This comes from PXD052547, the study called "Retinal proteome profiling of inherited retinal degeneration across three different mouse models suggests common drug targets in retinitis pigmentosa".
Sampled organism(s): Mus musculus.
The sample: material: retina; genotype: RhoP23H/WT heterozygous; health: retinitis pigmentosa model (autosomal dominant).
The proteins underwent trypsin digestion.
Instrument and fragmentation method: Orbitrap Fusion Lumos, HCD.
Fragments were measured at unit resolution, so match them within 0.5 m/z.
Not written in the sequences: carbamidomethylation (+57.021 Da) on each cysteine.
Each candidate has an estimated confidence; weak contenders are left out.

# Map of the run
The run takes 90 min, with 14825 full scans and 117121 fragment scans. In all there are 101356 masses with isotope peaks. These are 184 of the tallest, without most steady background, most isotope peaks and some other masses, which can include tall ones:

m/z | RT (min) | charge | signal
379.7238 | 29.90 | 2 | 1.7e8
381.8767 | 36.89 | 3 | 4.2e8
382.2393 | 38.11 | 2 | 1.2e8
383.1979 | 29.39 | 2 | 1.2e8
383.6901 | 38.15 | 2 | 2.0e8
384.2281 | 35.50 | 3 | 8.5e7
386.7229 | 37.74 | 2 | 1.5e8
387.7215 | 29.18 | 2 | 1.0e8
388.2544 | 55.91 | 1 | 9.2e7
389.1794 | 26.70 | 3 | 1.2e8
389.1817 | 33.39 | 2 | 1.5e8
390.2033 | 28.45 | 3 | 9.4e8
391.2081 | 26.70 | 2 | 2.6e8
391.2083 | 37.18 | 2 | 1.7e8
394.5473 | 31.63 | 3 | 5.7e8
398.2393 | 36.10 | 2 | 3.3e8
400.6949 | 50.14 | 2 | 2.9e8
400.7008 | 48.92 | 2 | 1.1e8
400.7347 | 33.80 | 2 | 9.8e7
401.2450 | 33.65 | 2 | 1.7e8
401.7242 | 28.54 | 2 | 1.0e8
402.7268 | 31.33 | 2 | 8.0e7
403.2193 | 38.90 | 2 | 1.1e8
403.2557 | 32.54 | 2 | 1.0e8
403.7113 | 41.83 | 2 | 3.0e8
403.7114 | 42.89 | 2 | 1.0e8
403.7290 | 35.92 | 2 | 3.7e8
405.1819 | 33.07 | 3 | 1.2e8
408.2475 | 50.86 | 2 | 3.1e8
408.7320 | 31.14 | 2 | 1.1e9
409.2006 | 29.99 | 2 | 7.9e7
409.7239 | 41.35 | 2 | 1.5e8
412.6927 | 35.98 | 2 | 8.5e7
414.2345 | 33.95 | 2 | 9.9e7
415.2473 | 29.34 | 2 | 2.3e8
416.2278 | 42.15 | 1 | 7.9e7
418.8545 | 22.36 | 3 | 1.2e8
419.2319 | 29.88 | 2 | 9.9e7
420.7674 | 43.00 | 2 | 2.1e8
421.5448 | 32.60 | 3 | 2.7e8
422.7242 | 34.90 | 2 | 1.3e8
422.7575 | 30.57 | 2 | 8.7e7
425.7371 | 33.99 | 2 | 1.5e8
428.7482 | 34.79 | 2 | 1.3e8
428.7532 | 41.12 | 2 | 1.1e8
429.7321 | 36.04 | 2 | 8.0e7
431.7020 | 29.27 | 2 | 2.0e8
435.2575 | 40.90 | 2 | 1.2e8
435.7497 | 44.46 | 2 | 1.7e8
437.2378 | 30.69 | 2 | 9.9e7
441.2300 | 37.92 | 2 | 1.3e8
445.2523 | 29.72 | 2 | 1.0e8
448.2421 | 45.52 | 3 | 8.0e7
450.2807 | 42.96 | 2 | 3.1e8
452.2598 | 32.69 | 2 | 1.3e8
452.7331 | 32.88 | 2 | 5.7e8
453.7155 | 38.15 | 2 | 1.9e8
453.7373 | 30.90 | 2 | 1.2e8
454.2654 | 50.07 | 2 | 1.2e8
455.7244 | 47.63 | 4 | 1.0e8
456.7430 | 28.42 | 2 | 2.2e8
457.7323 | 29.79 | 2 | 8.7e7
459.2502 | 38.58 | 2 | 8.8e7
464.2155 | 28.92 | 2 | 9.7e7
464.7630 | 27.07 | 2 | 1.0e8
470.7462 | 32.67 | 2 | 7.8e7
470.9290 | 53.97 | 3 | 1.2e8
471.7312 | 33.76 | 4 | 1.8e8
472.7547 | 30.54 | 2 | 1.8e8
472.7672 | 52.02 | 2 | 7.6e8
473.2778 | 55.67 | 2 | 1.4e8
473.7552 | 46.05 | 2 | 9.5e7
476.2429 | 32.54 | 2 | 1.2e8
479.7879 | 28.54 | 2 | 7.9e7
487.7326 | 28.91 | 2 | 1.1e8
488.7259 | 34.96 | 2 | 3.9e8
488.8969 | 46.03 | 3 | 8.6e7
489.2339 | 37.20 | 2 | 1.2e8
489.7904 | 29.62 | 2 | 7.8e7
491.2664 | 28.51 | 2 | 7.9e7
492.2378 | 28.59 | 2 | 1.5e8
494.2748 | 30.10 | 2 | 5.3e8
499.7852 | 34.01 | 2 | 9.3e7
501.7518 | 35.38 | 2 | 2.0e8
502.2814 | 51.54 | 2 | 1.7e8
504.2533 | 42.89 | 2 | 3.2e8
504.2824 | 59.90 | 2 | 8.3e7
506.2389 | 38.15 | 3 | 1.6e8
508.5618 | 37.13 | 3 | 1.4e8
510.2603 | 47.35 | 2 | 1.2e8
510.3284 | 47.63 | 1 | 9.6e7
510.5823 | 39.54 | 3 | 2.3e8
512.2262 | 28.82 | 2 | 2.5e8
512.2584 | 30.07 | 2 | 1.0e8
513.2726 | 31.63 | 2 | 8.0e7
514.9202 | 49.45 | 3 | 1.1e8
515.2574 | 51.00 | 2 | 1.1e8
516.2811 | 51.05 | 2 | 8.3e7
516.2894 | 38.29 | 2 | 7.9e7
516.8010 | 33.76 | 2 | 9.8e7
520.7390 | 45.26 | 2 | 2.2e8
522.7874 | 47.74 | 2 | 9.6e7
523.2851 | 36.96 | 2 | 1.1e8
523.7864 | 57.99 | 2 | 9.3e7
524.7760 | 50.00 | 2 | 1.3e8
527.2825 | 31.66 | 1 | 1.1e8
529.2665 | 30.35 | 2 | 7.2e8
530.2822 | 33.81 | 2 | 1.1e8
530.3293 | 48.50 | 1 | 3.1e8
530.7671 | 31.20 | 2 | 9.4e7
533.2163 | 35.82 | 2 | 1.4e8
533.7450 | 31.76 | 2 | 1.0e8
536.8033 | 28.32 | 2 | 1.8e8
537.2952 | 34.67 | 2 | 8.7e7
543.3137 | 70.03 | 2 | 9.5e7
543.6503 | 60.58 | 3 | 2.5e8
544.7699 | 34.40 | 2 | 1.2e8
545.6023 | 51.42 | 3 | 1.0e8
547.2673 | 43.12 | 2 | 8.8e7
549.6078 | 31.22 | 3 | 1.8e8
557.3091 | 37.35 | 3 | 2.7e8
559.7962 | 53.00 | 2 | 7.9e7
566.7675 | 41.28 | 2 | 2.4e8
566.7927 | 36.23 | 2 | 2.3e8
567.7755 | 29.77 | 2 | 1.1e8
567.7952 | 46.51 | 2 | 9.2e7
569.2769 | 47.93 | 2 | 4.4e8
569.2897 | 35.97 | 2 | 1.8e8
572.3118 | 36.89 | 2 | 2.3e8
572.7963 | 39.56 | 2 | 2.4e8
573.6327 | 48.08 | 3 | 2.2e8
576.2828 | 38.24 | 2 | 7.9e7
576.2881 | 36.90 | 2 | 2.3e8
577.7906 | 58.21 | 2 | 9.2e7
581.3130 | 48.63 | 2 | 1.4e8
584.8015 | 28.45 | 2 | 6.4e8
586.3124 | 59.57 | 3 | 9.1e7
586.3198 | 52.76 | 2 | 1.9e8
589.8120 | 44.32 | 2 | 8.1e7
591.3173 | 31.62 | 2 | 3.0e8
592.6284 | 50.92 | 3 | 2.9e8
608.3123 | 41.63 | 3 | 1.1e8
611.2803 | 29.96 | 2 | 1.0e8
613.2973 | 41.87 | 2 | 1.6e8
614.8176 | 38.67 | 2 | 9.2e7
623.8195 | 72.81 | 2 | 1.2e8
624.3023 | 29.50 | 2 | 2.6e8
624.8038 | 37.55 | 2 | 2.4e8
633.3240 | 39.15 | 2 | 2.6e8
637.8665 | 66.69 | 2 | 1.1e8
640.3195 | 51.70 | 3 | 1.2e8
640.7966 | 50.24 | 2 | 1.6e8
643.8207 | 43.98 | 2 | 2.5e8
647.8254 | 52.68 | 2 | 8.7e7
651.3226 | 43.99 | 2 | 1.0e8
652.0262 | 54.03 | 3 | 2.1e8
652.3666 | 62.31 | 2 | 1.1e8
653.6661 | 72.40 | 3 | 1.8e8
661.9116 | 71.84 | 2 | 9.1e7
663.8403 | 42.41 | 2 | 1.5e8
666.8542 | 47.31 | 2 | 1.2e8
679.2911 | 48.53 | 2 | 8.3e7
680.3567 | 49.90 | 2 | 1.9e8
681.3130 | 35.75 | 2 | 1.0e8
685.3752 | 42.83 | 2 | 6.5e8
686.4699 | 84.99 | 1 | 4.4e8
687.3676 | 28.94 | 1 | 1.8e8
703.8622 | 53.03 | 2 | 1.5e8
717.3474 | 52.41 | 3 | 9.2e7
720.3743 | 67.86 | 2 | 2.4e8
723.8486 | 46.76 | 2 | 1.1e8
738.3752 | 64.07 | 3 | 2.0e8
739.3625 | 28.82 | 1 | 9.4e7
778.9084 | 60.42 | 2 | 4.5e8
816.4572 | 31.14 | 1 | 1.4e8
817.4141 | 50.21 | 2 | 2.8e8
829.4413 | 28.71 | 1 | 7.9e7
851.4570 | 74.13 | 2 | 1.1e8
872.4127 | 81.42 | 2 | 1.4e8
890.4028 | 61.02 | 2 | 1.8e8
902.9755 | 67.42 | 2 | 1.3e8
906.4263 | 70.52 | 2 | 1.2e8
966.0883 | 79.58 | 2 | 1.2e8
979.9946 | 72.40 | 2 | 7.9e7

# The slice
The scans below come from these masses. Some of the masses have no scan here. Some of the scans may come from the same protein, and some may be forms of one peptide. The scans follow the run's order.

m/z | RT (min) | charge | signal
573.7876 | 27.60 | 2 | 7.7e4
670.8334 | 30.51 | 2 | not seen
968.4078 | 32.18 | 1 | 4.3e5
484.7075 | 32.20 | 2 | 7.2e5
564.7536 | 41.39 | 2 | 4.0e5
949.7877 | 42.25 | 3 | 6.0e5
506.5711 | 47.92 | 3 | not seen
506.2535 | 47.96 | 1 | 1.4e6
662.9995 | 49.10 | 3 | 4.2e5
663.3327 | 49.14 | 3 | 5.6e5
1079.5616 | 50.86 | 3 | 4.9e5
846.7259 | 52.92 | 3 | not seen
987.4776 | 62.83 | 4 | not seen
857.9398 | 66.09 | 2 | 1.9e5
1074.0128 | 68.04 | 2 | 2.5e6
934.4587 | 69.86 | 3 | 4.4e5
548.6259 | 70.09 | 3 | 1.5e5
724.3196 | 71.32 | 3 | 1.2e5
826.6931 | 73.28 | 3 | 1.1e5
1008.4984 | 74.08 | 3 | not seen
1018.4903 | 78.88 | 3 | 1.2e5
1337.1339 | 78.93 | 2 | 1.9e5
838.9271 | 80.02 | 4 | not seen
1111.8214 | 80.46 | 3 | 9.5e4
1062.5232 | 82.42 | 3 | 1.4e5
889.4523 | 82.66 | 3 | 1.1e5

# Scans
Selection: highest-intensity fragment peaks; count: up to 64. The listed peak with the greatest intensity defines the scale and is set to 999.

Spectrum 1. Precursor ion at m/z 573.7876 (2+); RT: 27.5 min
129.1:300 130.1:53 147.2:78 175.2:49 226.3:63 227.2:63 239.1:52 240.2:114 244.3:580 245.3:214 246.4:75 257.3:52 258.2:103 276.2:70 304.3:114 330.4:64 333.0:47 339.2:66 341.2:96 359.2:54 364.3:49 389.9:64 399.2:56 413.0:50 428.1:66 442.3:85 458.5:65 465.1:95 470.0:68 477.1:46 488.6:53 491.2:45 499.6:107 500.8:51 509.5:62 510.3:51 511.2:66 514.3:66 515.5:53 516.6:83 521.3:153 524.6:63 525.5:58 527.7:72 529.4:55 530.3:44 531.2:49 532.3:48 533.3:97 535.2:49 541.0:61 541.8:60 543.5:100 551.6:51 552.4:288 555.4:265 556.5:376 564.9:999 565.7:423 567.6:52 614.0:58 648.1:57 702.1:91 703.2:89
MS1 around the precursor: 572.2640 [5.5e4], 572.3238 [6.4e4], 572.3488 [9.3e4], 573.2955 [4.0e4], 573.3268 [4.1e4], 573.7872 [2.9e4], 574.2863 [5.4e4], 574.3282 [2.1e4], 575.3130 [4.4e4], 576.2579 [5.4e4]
Candidates:
#1 KQELDEQEK (very high, 98%)
Source protein: Structural maintenance of chromosomes flexible hinge domain-containing protein 1 (Smchd1, Q6P5D8)
Peak labels:
y1 147.2
y2 276.2
y4 533.3
b2 257.3
b4 499.6
y1-H2O 129.1
b2-NH3 240.2
y2-H2O or y4-H2O 2+ 258.2
precursor-H2O 2+ 564.9

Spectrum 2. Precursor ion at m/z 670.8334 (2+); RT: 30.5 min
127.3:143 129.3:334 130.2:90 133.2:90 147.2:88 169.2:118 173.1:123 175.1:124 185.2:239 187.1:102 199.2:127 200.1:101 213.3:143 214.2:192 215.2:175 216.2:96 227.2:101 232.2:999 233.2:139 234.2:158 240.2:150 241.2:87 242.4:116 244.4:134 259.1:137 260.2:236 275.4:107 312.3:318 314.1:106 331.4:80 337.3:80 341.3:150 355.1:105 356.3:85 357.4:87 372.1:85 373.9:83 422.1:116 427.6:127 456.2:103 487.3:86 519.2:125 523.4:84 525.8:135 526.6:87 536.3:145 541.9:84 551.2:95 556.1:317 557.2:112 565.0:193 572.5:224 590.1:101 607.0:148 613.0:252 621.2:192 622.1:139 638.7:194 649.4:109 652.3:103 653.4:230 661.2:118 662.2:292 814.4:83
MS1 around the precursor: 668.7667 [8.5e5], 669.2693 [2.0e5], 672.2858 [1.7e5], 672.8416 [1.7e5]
Candidates:
#1 VLQDASNSVDHR (very high, 99%)
Source protein: G-protein-signaling modulator 2 (Gpsm2, Q8VDU0)
Peak labels:
y1 175.1
y2 312.3
y7 814.4
b2 213.3
b3 341.3
b4 456.2
y10-H2O 2+ 556.1
a2 185.2

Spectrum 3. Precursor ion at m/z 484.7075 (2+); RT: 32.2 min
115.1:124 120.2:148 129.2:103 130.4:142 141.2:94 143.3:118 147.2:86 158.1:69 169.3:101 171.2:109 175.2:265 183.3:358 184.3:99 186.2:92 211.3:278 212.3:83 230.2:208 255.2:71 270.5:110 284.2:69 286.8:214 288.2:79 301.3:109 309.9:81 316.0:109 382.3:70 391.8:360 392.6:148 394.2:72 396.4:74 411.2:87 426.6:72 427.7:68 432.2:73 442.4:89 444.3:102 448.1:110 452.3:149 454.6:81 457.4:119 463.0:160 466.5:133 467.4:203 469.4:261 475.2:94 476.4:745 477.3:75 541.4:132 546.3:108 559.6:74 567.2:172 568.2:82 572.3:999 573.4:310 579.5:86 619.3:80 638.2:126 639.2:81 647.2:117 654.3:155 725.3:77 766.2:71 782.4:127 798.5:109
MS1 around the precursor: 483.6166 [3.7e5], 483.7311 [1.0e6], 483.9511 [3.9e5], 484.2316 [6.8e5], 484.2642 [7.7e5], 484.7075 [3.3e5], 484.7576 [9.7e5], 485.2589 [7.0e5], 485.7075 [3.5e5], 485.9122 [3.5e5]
Candidates:
#1 [+42.0106]-SGGSADYNR (high, 95%)
Source protein: Eukaryotic initiation factor 4A-II (Eif4a2, P10630)
Peak labels:
y1 175.2
y3 452.3
y4 567.2
y4 2+ 284.2
y5 638.2
y6 725.3
y7 782.4
y7 2+ 391.8
y1-NH3 158.1
a8 766.2
y4 13C 568.2

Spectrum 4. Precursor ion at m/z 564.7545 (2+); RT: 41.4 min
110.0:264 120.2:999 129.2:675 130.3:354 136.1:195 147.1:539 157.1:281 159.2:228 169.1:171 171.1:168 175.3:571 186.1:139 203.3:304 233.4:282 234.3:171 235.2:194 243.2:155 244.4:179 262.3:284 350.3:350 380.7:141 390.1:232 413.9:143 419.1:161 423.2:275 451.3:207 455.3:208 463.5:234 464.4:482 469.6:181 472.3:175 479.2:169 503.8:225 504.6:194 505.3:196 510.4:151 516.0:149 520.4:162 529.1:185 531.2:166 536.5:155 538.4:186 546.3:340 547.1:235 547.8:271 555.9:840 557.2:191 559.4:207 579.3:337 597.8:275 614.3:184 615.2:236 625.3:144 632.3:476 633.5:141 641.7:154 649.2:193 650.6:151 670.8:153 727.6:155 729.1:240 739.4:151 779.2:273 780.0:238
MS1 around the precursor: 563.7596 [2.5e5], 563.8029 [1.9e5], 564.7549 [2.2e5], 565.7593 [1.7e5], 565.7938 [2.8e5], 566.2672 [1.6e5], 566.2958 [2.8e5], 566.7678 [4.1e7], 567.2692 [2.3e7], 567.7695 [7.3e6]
Candidates:
#1 SDFFQNQDK (very high, 99%)
Source protein: Cytosolic endo-beta-N-acetylglucosaminidase (Engase, Q8BX80)
Peak labels:
y1 147.1
y2 262.3
y5 632.3
b2 203.3
b3 350.3
b5 625.3
b6 739.4
y1-H2O 129.2
b4-H2O 479.2
a2 175.3
precursor-H2O 2+ 555.9
imm(F) 120.2

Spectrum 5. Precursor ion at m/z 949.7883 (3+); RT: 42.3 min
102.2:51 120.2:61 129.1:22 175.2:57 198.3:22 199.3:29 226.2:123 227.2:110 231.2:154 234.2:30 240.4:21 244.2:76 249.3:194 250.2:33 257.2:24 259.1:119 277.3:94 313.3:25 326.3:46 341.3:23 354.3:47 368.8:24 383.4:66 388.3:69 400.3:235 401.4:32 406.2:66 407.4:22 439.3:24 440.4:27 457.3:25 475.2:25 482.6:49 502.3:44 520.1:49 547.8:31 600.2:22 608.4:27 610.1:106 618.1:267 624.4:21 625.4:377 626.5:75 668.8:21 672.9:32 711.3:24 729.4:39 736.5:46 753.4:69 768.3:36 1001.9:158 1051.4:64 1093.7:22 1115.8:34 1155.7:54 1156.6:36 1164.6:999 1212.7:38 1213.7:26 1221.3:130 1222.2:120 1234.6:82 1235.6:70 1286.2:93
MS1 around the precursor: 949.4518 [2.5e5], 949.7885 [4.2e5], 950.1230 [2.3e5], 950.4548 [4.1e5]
Candidates:
#1 EFENPEVPREEQQ[+0.9840]PQQQQPQPQR (very low, 20%)
#2 EFENPEVPREEQQPQQQ[+0.9840]QPQPQR (very low, 20%)
#3 EFENPEVPREEQQPQQ[+0.9840]QQPQPQR (very low, 20%)
#4 EFENPEVPREEQ[+0.9840]QPQQQQPQPQR (very low, 15%)
The doubt is over which residue is modified.
Source protein: Double-strand-break repair protein rad21 homolog (Rad21, Q61550), if the peptide is right
Peak labels for the leading candidate:
y1 175.2
y3 400.3
y5 625.4
y5 2+ 313.3
y6 753.4
y10 1234.6
y10 2+ 618.1
y16 2+ 1001.9
y19 2+ 1164.6
y21 2+ 1286.2
b2 277.3
b3 406.2
b4 520.1
y5-NH3 608.4
y6-NH3 736.5
y20-H2O 2+ 1212.7
b2-H2O 259.1
b3-H2O 388.3
b4-H2O 502.3
b6-NH3 729.4
a1 102.2
a2 249.3
imm(F) 120.2
y3 13C 401.4
b3 13C 407.4
y5 13C 626.5
y10 13C 1235.6

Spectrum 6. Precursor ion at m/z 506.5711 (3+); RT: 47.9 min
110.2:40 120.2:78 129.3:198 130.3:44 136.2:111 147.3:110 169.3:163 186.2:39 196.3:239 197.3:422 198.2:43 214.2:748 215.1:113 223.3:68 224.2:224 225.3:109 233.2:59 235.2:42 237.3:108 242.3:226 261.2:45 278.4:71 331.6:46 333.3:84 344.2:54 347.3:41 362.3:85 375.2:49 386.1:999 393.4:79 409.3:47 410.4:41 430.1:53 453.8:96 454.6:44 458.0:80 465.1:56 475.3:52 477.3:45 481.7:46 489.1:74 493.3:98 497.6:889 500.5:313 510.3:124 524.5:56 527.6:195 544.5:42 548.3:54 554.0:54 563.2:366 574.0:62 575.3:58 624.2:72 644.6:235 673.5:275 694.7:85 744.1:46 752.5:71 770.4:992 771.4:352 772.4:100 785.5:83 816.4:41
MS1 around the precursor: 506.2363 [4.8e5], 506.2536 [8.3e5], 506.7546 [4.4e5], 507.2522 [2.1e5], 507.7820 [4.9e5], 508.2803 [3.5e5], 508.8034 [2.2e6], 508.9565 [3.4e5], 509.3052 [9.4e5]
Candidates:
#1 NRDSTSSPGWGTPR (low, 40%)
Source protein: Splicing factor SWAP (Sfswap, A0A0G2JFY2), if the peptide is right
Peak labels:
y4 430.1
y6 673.5
y7 770.4
b2 2+ 136.2
b4 2+ 237.3
b3 or y7 2+ 386.1
precursor-H2O 3+ 500.5
y7 13C 771.4

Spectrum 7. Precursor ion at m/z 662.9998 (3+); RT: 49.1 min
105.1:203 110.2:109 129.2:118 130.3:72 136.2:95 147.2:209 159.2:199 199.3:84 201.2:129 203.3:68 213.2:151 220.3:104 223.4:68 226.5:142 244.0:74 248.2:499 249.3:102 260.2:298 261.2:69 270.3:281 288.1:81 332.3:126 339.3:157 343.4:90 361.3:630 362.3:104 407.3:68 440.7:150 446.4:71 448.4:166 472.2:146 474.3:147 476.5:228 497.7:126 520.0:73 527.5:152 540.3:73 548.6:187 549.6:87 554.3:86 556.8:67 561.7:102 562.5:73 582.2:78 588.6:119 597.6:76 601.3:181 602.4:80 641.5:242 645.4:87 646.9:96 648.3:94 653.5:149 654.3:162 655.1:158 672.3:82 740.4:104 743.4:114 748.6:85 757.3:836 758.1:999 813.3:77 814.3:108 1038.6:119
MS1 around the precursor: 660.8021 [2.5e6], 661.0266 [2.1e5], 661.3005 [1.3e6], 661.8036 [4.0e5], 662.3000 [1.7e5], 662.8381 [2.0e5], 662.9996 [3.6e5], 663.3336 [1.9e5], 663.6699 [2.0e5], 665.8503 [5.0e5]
Candidates:
#1 SCLLPQLHPQPDSGPQGR (high, 85%)
Source protein: Geranylgeranyl transferase type-2 subunit alpha (Rabggta, Q9JHK4)
Peak labels:
y6 601.3
y8 813.3
y8 2+ 407.3
y10 1038.6
y10 2+ 520.0
y11 2+ 588.6
y14 2+ 757.3
b2 248.2
b3 361.3
b4 474.3
a4 446.4
y15 2+ or b15 2+ 814.3
imm(H) 110.2
b3 13C 362.3
y6 13C 602.4

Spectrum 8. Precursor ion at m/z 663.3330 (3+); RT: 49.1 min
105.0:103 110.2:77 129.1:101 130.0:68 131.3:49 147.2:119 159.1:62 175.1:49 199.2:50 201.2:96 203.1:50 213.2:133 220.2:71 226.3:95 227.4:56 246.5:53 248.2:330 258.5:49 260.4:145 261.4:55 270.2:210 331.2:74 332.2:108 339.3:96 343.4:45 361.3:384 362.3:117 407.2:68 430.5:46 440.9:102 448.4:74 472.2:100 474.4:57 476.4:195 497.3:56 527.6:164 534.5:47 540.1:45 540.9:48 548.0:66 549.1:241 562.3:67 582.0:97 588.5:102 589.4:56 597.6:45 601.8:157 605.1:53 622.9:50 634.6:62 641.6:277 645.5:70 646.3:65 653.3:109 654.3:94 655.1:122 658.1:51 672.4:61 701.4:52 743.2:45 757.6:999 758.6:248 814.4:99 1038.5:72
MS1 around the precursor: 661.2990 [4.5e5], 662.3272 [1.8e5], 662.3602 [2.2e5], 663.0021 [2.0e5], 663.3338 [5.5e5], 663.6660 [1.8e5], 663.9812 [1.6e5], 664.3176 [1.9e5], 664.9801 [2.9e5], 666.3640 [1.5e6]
Candidates:
#1 SCLLPQLHPQPDSGPQGR as its M+1 isotope (high, 90%)
Source protein: Geranylgeranyl transferase type-2 subunit alpha (Rabggta, Q9JHK4)
Peak labels:
y1 175.1
y10 1038.5
y14 2+ 757.6
b2 248.2
b3 361.3
b4 474.4
y5-NH3 497.3
a2 220.2
imm(H) 110.2
b3 13C 362.3

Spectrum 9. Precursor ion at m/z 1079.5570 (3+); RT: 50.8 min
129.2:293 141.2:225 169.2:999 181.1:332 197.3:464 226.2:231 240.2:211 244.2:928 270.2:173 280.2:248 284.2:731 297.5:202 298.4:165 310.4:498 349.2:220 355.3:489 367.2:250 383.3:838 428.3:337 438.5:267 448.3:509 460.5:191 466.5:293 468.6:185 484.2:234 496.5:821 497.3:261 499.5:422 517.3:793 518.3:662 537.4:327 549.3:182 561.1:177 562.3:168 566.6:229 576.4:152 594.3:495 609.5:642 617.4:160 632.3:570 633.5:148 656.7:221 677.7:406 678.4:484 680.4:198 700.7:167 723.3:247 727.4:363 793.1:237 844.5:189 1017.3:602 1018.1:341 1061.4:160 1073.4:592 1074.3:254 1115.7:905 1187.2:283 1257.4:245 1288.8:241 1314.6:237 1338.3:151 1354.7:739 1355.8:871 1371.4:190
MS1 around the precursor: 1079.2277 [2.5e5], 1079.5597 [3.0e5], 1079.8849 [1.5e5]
Candidates:
#1 ADPVLLNNHSNLKPAPTVPAAPSSPDATSEPK as its M+1 isotope (low, 60%)
#2 ADPVLLNN[+0.9840]HSNLKPAPTVPAAPSSPDATSEPK (very low, 5%)
Source protein: Cell cycle exit and neuronal differentiation protein 1 (Cend1, Q9JKC6), if the peptide is right
Peak labels for the leading candidate:
y2 244.2
y4 460.5
y5 561.1
y6 632.3
y8 844.5
y9 2+ 466.5
y11 1115.7
y14 1354.7
y26 2+ 1314.6
b3 284.2
b4 383.3
b5 496.5
b6 609.5
b7 723.3
b12 1288.8
b15 2+ 793.1
b27 2+ 1338.3
y1-H2O 129.2
y2-H2O 226.2
b2-H2O 169.2
b21 2+ or b10 1061.4
y25 2+ or y13 1257.4
precursor-H2O 3+ 1073.4
b5 13C 497.3

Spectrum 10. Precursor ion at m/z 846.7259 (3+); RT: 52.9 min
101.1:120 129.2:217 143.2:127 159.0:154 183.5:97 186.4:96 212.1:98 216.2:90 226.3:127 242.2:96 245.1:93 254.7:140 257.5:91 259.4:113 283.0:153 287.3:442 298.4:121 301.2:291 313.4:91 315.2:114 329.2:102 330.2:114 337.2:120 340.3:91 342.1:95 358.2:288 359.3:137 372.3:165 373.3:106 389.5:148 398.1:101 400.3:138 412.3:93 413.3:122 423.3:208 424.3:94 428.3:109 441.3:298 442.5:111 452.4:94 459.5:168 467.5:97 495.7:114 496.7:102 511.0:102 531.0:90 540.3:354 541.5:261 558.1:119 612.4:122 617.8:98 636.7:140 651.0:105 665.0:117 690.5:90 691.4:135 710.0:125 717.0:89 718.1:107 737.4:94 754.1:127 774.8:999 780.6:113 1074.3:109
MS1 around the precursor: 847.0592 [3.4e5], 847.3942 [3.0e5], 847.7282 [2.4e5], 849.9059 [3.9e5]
Candidates: unassigned

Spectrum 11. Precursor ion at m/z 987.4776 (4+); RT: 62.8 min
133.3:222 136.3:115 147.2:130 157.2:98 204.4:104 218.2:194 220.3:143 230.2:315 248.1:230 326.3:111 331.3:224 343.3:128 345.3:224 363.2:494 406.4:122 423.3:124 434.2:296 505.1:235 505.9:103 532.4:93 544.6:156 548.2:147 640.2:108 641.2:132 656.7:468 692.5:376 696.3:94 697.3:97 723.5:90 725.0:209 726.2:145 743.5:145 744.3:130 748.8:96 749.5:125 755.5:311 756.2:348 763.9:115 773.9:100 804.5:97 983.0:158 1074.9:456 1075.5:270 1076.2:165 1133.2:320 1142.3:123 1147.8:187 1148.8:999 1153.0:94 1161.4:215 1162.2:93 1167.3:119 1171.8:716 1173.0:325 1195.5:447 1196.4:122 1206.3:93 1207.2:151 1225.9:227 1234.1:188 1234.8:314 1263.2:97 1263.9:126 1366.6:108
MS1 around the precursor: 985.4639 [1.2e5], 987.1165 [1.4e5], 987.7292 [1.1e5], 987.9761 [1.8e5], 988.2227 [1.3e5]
Candidates:
#1 CSDAAGYPHATHDLEGPPLDAYSIQGQHTISPLDLAK as its M+1 isotope (high, 85%)
Source protein: Poly(rC)-binding protein 1 (Pcbp1, P60335)
Peak labels:
y1 147.2
y2 218.2
y3 331.3
y6 656.7
y7 743.5
y10 2+ 548.2
y20 3+ 723.5
y21 3+ 755.5
y23 2+ 1225.9
y30 3+ 1074.9
y33 3+ 1171.8
y34 3+ 1195.5
b2 248.1
b3 363.2
b4 434.2
b5 505.1
b13 2+ 692.5
b14 2+ 748.8
b2-H2O 230.2
a2 220.3
a7 697.3
precursor-H2O 4+ 983.0
imm(Y) 136.3

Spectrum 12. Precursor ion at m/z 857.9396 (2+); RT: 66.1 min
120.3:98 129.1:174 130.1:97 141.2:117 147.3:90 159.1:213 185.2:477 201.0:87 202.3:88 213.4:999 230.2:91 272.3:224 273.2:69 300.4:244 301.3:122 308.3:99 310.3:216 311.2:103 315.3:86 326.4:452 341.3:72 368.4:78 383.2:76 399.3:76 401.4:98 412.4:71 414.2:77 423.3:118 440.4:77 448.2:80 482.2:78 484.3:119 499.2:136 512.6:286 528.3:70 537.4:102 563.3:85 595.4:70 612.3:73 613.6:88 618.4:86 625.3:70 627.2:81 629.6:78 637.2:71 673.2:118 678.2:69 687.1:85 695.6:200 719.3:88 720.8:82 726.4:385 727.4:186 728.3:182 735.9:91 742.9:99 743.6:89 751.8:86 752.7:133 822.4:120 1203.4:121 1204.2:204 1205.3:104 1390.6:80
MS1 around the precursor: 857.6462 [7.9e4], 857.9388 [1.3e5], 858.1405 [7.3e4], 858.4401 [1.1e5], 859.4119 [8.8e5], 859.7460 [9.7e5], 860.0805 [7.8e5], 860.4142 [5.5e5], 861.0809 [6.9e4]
Candidates:
#1 VIIWTEN[+0.9840]GQSYIYK (high, 90%)
#2 VIIWTENGQ[+0.9840]SYIYK (very low, 10%)
The doubt is over which residue is modified.
Source protein: WD repeat-containing protein 7 (Wdr7, Q920I9)
Peak labels for the leading candidate:
y1 147.3
y2 310.3
y3 423.3
y5 673.2
y11 2+ 695.6
b2 213.4
b3 326.4
b4 512.6
b5 613.6
y1-H2O 129.1
b3-H2O 308.3
b5-H2O 595.4
a2 185.2
a4 484.3
imm(W) 159.1

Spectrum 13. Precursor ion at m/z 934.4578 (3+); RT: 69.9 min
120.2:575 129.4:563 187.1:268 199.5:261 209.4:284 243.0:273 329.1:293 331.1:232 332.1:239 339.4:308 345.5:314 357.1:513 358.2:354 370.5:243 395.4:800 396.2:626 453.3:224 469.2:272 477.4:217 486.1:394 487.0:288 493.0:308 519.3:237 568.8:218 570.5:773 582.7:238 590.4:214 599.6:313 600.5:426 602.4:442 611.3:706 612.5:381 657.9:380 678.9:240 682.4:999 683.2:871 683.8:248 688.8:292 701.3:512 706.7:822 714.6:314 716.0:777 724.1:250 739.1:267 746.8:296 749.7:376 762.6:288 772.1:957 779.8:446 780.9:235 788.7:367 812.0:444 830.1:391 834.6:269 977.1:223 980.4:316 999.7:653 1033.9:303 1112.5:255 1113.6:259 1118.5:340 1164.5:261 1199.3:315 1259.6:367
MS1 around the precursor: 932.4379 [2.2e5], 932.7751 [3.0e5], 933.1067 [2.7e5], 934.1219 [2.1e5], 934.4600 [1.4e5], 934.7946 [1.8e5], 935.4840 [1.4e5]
Candidates:
#1 KLSEEEILENQDLFLTSEATDYGR as its M+1 isotope (moderate, 80%)
Source protein: Reticulocalbin-2 (Rcn2, Q8BP92), if the peptide is right
Peak labels:
y3 395.4
y5 611.3
y6 682.4
y9 999.7
y10 1112.5
y11 1259.6
b3 329.1
b13-H2O 2+ 762.6
imm(F) 120.2

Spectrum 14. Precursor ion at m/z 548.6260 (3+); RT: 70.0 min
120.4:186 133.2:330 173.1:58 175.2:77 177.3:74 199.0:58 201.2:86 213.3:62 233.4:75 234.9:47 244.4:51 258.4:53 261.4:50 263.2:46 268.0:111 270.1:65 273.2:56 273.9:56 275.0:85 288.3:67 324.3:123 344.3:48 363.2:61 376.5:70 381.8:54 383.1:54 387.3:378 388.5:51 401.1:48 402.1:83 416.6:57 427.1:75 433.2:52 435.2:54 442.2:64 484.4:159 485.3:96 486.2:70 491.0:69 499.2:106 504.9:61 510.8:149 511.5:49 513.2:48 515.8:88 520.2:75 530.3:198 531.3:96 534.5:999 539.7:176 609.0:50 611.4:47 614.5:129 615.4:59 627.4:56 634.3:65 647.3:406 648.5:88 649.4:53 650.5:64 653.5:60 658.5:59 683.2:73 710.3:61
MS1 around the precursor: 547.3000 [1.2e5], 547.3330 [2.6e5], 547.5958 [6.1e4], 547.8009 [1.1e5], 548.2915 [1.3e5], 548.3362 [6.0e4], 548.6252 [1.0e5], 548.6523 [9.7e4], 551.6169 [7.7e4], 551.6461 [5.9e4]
Candidates:
#1 DKWLAPDGLIFPDR as its M+1 isotope (low, 50%)
Source protein: Protein arginine N-methyltransferase 1 (Prmt1, Q9JIF0), if the peptide is right
Peak labels:
y1 175.2
y3 387.3
y4 534.5
y4 2+ 268.0
y5 647.3
y5 2+ 324.3
y9 2+ 515.8
b5 614.5
b9 2+ 499.2
a3 402.1
imm(F) 120.4
y3 13C 388.5
b5 13C 615.4
y5 13C 648.5

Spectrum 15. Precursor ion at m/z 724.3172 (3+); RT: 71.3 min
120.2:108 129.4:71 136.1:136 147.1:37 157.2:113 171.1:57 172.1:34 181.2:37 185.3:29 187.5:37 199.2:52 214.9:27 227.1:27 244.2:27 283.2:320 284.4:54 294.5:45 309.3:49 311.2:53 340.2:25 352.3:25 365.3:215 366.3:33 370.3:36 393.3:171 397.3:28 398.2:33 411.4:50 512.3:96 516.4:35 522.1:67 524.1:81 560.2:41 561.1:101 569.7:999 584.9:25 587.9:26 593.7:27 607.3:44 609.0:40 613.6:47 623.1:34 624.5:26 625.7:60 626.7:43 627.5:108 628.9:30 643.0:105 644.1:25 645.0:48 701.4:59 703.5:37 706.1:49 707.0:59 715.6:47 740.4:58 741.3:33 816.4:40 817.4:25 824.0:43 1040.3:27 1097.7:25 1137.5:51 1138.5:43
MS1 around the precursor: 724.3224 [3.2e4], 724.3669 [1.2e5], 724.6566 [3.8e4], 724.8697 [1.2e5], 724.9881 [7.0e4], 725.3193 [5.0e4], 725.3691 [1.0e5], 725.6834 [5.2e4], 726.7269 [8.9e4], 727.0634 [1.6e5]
Candidates: no reliable match

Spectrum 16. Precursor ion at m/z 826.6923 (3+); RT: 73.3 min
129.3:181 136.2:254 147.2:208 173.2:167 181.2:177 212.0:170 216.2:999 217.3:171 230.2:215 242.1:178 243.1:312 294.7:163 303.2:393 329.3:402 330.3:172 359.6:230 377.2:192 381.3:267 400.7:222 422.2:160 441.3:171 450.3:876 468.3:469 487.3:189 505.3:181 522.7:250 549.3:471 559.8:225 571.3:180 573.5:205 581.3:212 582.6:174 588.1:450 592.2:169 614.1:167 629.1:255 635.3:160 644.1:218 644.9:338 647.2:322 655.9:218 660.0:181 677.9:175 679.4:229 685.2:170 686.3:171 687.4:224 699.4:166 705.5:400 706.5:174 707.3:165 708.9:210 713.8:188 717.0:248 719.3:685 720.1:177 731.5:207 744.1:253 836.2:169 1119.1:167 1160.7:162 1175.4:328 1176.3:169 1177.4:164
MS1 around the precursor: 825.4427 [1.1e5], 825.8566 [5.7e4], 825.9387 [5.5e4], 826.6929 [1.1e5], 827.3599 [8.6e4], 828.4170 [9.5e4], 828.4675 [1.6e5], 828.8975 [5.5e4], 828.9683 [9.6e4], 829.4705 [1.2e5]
Candidates:
#1 NQDETEDTELQGMNEYLSSFK (very high, 99%)
Source protein: Chromodomain-helicase-DNA-binding protein 4 (Chd4, Q6PDQ2)
Peak labels:
y1 147.2
y3 381.3
y4 468.3
y5 581.3
y9 2+ 559.8
y12 2+ 708.9
b2 243.1
b4 487.3
b6 717.0
y10 or b10 1175.4
imm(Y) 136.2

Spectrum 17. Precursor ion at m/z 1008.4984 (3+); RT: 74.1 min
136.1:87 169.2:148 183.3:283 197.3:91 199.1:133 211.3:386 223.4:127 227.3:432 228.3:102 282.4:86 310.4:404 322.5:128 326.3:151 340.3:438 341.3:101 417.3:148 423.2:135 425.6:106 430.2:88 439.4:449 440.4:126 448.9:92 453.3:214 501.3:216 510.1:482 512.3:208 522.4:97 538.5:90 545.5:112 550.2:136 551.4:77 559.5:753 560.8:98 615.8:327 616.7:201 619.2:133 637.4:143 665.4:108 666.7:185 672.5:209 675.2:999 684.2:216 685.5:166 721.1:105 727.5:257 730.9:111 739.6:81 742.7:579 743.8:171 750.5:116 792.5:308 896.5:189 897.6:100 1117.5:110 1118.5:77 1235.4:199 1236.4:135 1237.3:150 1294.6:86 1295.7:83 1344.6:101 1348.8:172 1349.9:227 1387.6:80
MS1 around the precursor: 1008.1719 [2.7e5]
Candidates: unidentified

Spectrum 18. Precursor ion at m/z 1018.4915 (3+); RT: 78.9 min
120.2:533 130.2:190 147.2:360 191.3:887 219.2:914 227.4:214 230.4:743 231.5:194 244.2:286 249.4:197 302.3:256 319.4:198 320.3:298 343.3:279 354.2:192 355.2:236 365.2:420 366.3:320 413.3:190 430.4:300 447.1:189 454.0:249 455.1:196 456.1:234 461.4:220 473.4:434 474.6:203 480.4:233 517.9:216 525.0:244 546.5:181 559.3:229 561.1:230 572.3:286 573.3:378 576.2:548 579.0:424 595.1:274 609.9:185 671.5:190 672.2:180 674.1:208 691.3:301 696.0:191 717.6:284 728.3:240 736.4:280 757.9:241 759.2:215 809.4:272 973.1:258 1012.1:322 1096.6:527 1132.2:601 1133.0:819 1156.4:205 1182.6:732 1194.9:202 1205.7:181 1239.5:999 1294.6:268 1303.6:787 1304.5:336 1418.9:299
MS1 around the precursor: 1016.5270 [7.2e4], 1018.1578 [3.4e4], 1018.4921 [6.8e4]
Candidates:
#1 AFTQQDVATFSELTGDAN[+0.9840]PLHLSEDFAK (low, 60%)
#2 AFTQQDVATFSELTGDANPLHLSEDFAK as its M+1 isotope (very low, 30%)
Either deamidation, or the instrument picked a heavier isotope.
Source protein: Hydroxyacyl-thioester dehydratase type 2 (Rpp14, J3QMX0)
Peak labels for the leading candidate:
y1 147.2
y3 365.2
y4 480.4
y7 809.4
y10 1156.4
y10 2+ 579.0
y12 2+ 672.2
y14 2+ 757.9
y18 2+ 973.1
y21 2+ 1133.0
y23 2+ 1239.5
y24 2+ 1303.6
b2 219.2
b3 320.3
b5 576.2
b6 691.3
b26 2+ 1418.9
y1-NH3 130.2
b3-H2O 302.3
b5-NH3 559.3
a2 191.3
imm(F) 120.2

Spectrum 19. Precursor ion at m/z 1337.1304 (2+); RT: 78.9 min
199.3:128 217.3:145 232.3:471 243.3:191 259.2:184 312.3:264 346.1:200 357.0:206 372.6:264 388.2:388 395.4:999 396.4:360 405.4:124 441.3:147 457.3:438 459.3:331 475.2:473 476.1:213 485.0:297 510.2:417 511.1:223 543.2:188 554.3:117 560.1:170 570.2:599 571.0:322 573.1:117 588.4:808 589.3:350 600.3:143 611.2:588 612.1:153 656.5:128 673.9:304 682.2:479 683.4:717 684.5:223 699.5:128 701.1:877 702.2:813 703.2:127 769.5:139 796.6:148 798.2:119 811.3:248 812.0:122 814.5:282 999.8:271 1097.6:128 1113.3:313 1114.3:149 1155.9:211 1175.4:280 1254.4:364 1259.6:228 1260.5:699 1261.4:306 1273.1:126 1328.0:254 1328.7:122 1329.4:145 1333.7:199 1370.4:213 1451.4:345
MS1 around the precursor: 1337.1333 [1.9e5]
Candidates:
#1 LSEEEILEN[+0.9840]QDLFLTSEATDYGR (low, 50%)
#2 LSEEEILENQ[+0.9840]DLFLTSEATDYGR (very low, 30%)
#3 LSEEEILENQDLFLTSEATDYGR as its M+1 isotope (very low, 10%)
Source protein: Reticulocalbin-2 (Rcn2, Q8BP92)
Peak labels for the leading candidate:
y2 232.3
y3 395.4
y4 510.2
y5 611.2
y6 682.2
y7 811.3
y11 1259.6
b4 459.3
b5 588.4
b6 701.1
b7 814.5
b3-H2O 312.3
b4-H2O 441.3
b5-H2O 570.2
b6-H2O 683.4
b7-H2O 796.6
precursor-H2O 2+ 1328.0
y3 13C 396.4
b5 13C 589.3
y5 13C 612.1
b6-H2O 13C 684.5

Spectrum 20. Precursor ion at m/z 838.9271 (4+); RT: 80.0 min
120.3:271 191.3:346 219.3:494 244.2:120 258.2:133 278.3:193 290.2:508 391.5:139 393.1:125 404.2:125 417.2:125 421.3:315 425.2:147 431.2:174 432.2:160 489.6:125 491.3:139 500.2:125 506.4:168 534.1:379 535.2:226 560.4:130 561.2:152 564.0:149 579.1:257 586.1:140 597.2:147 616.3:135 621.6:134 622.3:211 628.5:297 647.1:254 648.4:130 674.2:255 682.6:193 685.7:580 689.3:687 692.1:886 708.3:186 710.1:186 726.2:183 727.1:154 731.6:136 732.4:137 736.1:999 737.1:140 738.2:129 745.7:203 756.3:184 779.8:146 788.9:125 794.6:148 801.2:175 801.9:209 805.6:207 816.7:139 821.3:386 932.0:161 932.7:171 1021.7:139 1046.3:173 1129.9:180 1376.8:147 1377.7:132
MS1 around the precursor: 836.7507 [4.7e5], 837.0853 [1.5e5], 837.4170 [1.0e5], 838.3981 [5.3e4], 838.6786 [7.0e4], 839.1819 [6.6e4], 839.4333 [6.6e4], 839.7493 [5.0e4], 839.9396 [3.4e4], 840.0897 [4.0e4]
Candidates:
#1 AFAMIIDKLEEDISSSMTN[+0.9840]STAASRPPVTLR (moderate, 75%)
#2 AFAMIIDKLEEDISSSMTNSTAASRPPVTLR as its M+1 isotope (very low, 10%)
Source protein: Poly(rC)-binding protein 2 (Pcbp2, Q61990)
Peak labels for the leading candidate:
y6 682.6
y12 2+ 628.5
y15 2+ 801.9
b2 219.3
b3 290.2
b4 421.3
b5 534.1
b12 1376.8
b12 2+ 689.3
b13 2+ 745.7
b14 2+ 788.9
a2 191.3
y18 2+ or b17-H2O 2+ 932.7
imm(F) 120.3
b12 13C 1377.7

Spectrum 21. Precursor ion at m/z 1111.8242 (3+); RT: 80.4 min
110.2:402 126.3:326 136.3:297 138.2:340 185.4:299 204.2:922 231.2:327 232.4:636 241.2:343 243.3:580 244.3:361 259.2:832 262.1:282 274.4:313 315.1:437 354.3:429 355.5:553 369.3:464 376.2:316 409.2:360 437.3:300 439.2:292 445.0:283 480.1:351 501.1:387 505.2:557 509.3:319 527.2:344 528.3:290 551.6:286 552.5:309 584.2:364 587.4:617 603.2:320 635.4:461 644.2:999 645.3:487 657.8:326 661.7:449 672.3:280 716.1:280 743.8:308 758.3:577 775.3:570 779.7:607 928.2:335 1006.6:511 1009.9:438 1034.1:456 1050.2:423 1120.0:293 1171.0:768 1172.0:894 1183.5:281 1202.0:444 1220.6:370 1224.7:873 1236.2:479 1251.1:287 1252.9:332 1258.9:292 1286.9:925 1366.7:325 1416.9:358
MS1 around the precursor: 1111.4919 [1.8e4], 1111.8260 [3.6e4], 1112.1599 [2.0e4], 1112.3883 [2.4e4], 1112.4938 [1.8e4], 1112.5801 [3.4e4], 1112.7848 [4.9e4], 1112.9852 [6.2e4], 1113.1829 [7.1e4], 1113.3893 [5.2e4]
Candidates:
#1 EELETCMVNQSPGCPDYSILSFMGAFHGR as its M+1 isotope (high, 85%)
Source protein: 4-aminobutyrate aminotransferase, mitochondrial (Abat, P61922)
Peak labels:
y2 232.4
y3 369.3
y3 2+ 185.4
y5 587.4
y6 644.2
y7 775.3
y19 2+ 1050.2
y21 2+ 1171.0
y22 2+ 1220.6
y25 2+ 1416.9
b2 259.2
a2 231.2
imm(H) 110.2
imm(Y) 136.3
y6 13C 645.3

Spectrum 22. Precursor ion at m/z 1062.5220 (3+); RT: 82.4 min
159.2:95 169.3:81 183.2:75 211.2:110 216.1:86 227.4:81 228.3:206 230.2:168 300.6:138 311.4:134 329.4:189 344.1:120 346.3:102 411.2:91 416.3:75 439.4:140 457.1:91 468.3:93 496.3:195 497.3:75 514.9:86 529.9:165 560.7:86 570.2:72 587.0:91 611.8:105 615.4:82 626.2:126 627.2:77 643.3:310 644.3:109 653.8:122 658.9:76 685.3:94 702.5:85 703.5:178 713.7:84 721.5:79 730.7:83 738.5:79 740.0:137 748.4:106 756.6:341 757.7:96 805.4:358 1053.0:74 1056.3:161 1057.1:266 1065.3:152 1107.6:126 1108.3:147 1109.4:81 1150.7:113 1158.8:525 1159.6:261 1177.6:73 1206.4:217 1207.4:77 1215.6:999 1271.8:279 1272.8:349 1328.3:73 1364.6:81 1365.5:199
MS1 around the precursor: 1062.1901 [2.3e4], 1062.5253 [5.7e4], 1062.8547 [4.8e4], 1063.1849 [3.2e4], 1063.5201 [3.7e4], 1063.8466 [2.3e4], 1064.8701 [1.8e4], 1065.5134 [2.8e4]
Candidates:
#1 VLSASEVAALSSPASCAPHTAGKTGMEENRR as its M+1 isotope (moderate, 65%)
Source protein: Chromodomain-helicase-DNA-binding protein 8 (Chd8, Q09XV5), if the peptide is right
Peak labels:
y5 703.5
y10 1177.6
y26 2+ 1364.6
precursor-H2O 3+ 1056.3

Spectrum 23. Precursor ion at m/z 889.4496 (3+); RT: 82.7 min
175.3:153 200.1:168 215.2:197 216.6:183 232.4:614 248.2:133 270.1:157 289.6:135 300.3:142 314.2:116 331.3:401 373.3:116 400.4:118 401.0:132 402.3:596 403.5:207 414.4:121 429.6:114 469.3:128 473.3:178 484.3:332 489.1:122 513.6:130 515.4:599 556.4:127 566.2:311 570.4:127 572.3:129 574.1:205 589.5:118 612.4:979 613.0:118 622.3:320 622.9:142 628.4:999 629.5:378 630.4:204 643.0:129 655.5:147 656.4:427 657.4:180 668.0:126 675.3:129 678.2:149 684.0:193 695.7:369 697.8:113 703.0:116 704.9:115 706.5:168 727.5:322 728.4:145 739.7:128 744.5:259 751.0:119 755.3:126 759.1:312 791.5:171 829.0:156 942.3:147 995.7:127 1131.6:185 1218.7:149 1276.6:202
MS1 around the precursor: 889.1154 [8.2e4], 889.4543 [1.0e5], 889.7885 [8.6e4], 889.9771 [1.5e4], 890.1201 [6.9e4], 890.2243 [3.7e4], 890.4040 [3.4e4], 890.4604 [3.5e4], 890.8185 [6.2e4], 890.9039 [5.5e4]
Candidates:
#1 VTAQSTNSEETIEGEFNTVLLAVGR as its M+1 isotope (high, 85%)
Source protein: Thioredoxin reductase 1, cytoplasmic (Txnrd1, Q9JMH6)
Peak labels:
y1 175.3
y2 232.4
y3 331.3
y4 402.3
y5 515.4
y6 628.4
y7 727.5
y11 1218.7
y13 2+ 703.0
b4 400.4
b13 2+ 695.7
y2-NH3 215.2
y3-NH3 314.2
b5-H2O 469.3
b6-H2O 570.4
b11-NH3 1131.6
b12-H2O 2+ 622.3
y4 13C 403.5
y6 13C 629.5
y7 13C 728.4

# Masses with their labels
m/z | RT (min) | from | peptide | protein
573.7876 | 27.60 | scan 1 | KQELDEQEK | Smchd1
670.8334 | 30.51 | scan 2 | VLQDASNSVDHR | Gpsm2
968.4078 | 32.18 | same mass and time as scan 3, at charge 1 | [+42.0106]-SGGSADYNR | Eif4a2
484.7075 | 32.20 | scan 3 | [+42.0106]-SGGSADYNR | Eif4a2
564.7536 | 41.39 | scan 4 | SDFFQNQDK | Engase
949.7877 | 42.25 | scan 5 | EFENPEVPREEQQ[+0.9840]PQQQQPQPQR (only a guess) | Rad21, if the peptide is right
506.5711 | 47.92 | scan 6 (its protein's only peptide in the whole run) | NRDSTSSPGWGTPR (only a guess) | Sfswap, if the peptide is right (rests on one peptide)
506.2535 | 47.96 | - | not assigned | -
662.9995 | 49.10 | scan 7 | SCLLPQLHPQPDSGPQGR | Rabggta
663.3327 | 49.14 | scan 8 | SCLLPQLHPQPDSGPQGR as its M+1 isotope | Rabggta
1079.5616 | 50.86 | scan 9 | ADPVLLNNHSNLKPAPTVPAAPSSPDATSEPK as its M+1 isotope (uncertain) | Cend1, if the peptide is right
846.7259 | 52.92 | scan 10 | not assigned | -
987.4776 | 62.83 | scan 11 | CSDAAGYPHATHDLEGPPLDAYSIQGQHTISPLDLAK as its M+1 isotope | Pcbp1
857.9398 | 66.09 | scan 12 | VIIWTEN[+0.9840]GQSYIYK (site uncertain) | Wdr7
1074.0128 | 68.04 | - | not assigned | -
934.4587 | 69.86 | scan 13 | KLSEEEILENQDLFLTSEATDYGR as its M+1 isotope (uncertain) | Rcn2, if the peptide is right
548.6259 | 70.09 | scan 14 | DKWLAPDGLIFPDR as its M+1 isotope (only a guess) | Prmt1, if the peptide is right
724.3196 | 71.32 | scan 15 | not assigned | -
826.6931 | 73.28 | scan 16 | NQDETEDTELQGMNEYLSSFK | Chd4
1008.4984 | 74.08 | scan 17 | not assigned | -
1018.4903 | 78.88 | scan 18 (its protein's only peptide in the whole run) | AFTQQDVATFSELTGDAN[+0.9840]PLHLSEDFAK (uncertain) | Rpp14 (rests on one peptide)
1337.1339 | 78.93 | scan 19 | LSEEEILEN[+0.9840]QDLFLTSEATDYGR (modification uncertain) | Rcn2
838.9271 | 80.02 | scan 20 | AFAMIIDKLEEDISSSMTN[+0.9840]STAASRPPVTLR (modification uncertain) | Pcbp2
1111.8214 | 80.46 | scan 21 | EELETCMVNQSPGCPDYSILSFMGAFHGR as its M+1 isotope | Abat
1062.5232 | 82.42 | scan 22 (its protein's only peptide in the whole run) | VLSASEVAALSSPASCAPHTAGKTGMEENRR as its M+1 isotope (uncertain) | Chd8, if the peptide is right (rests on one peptide)
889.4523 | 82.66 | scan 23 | VTAQSTNSEETIEGEFNTVLLAVGR as its M+1 isotope | Txnrd1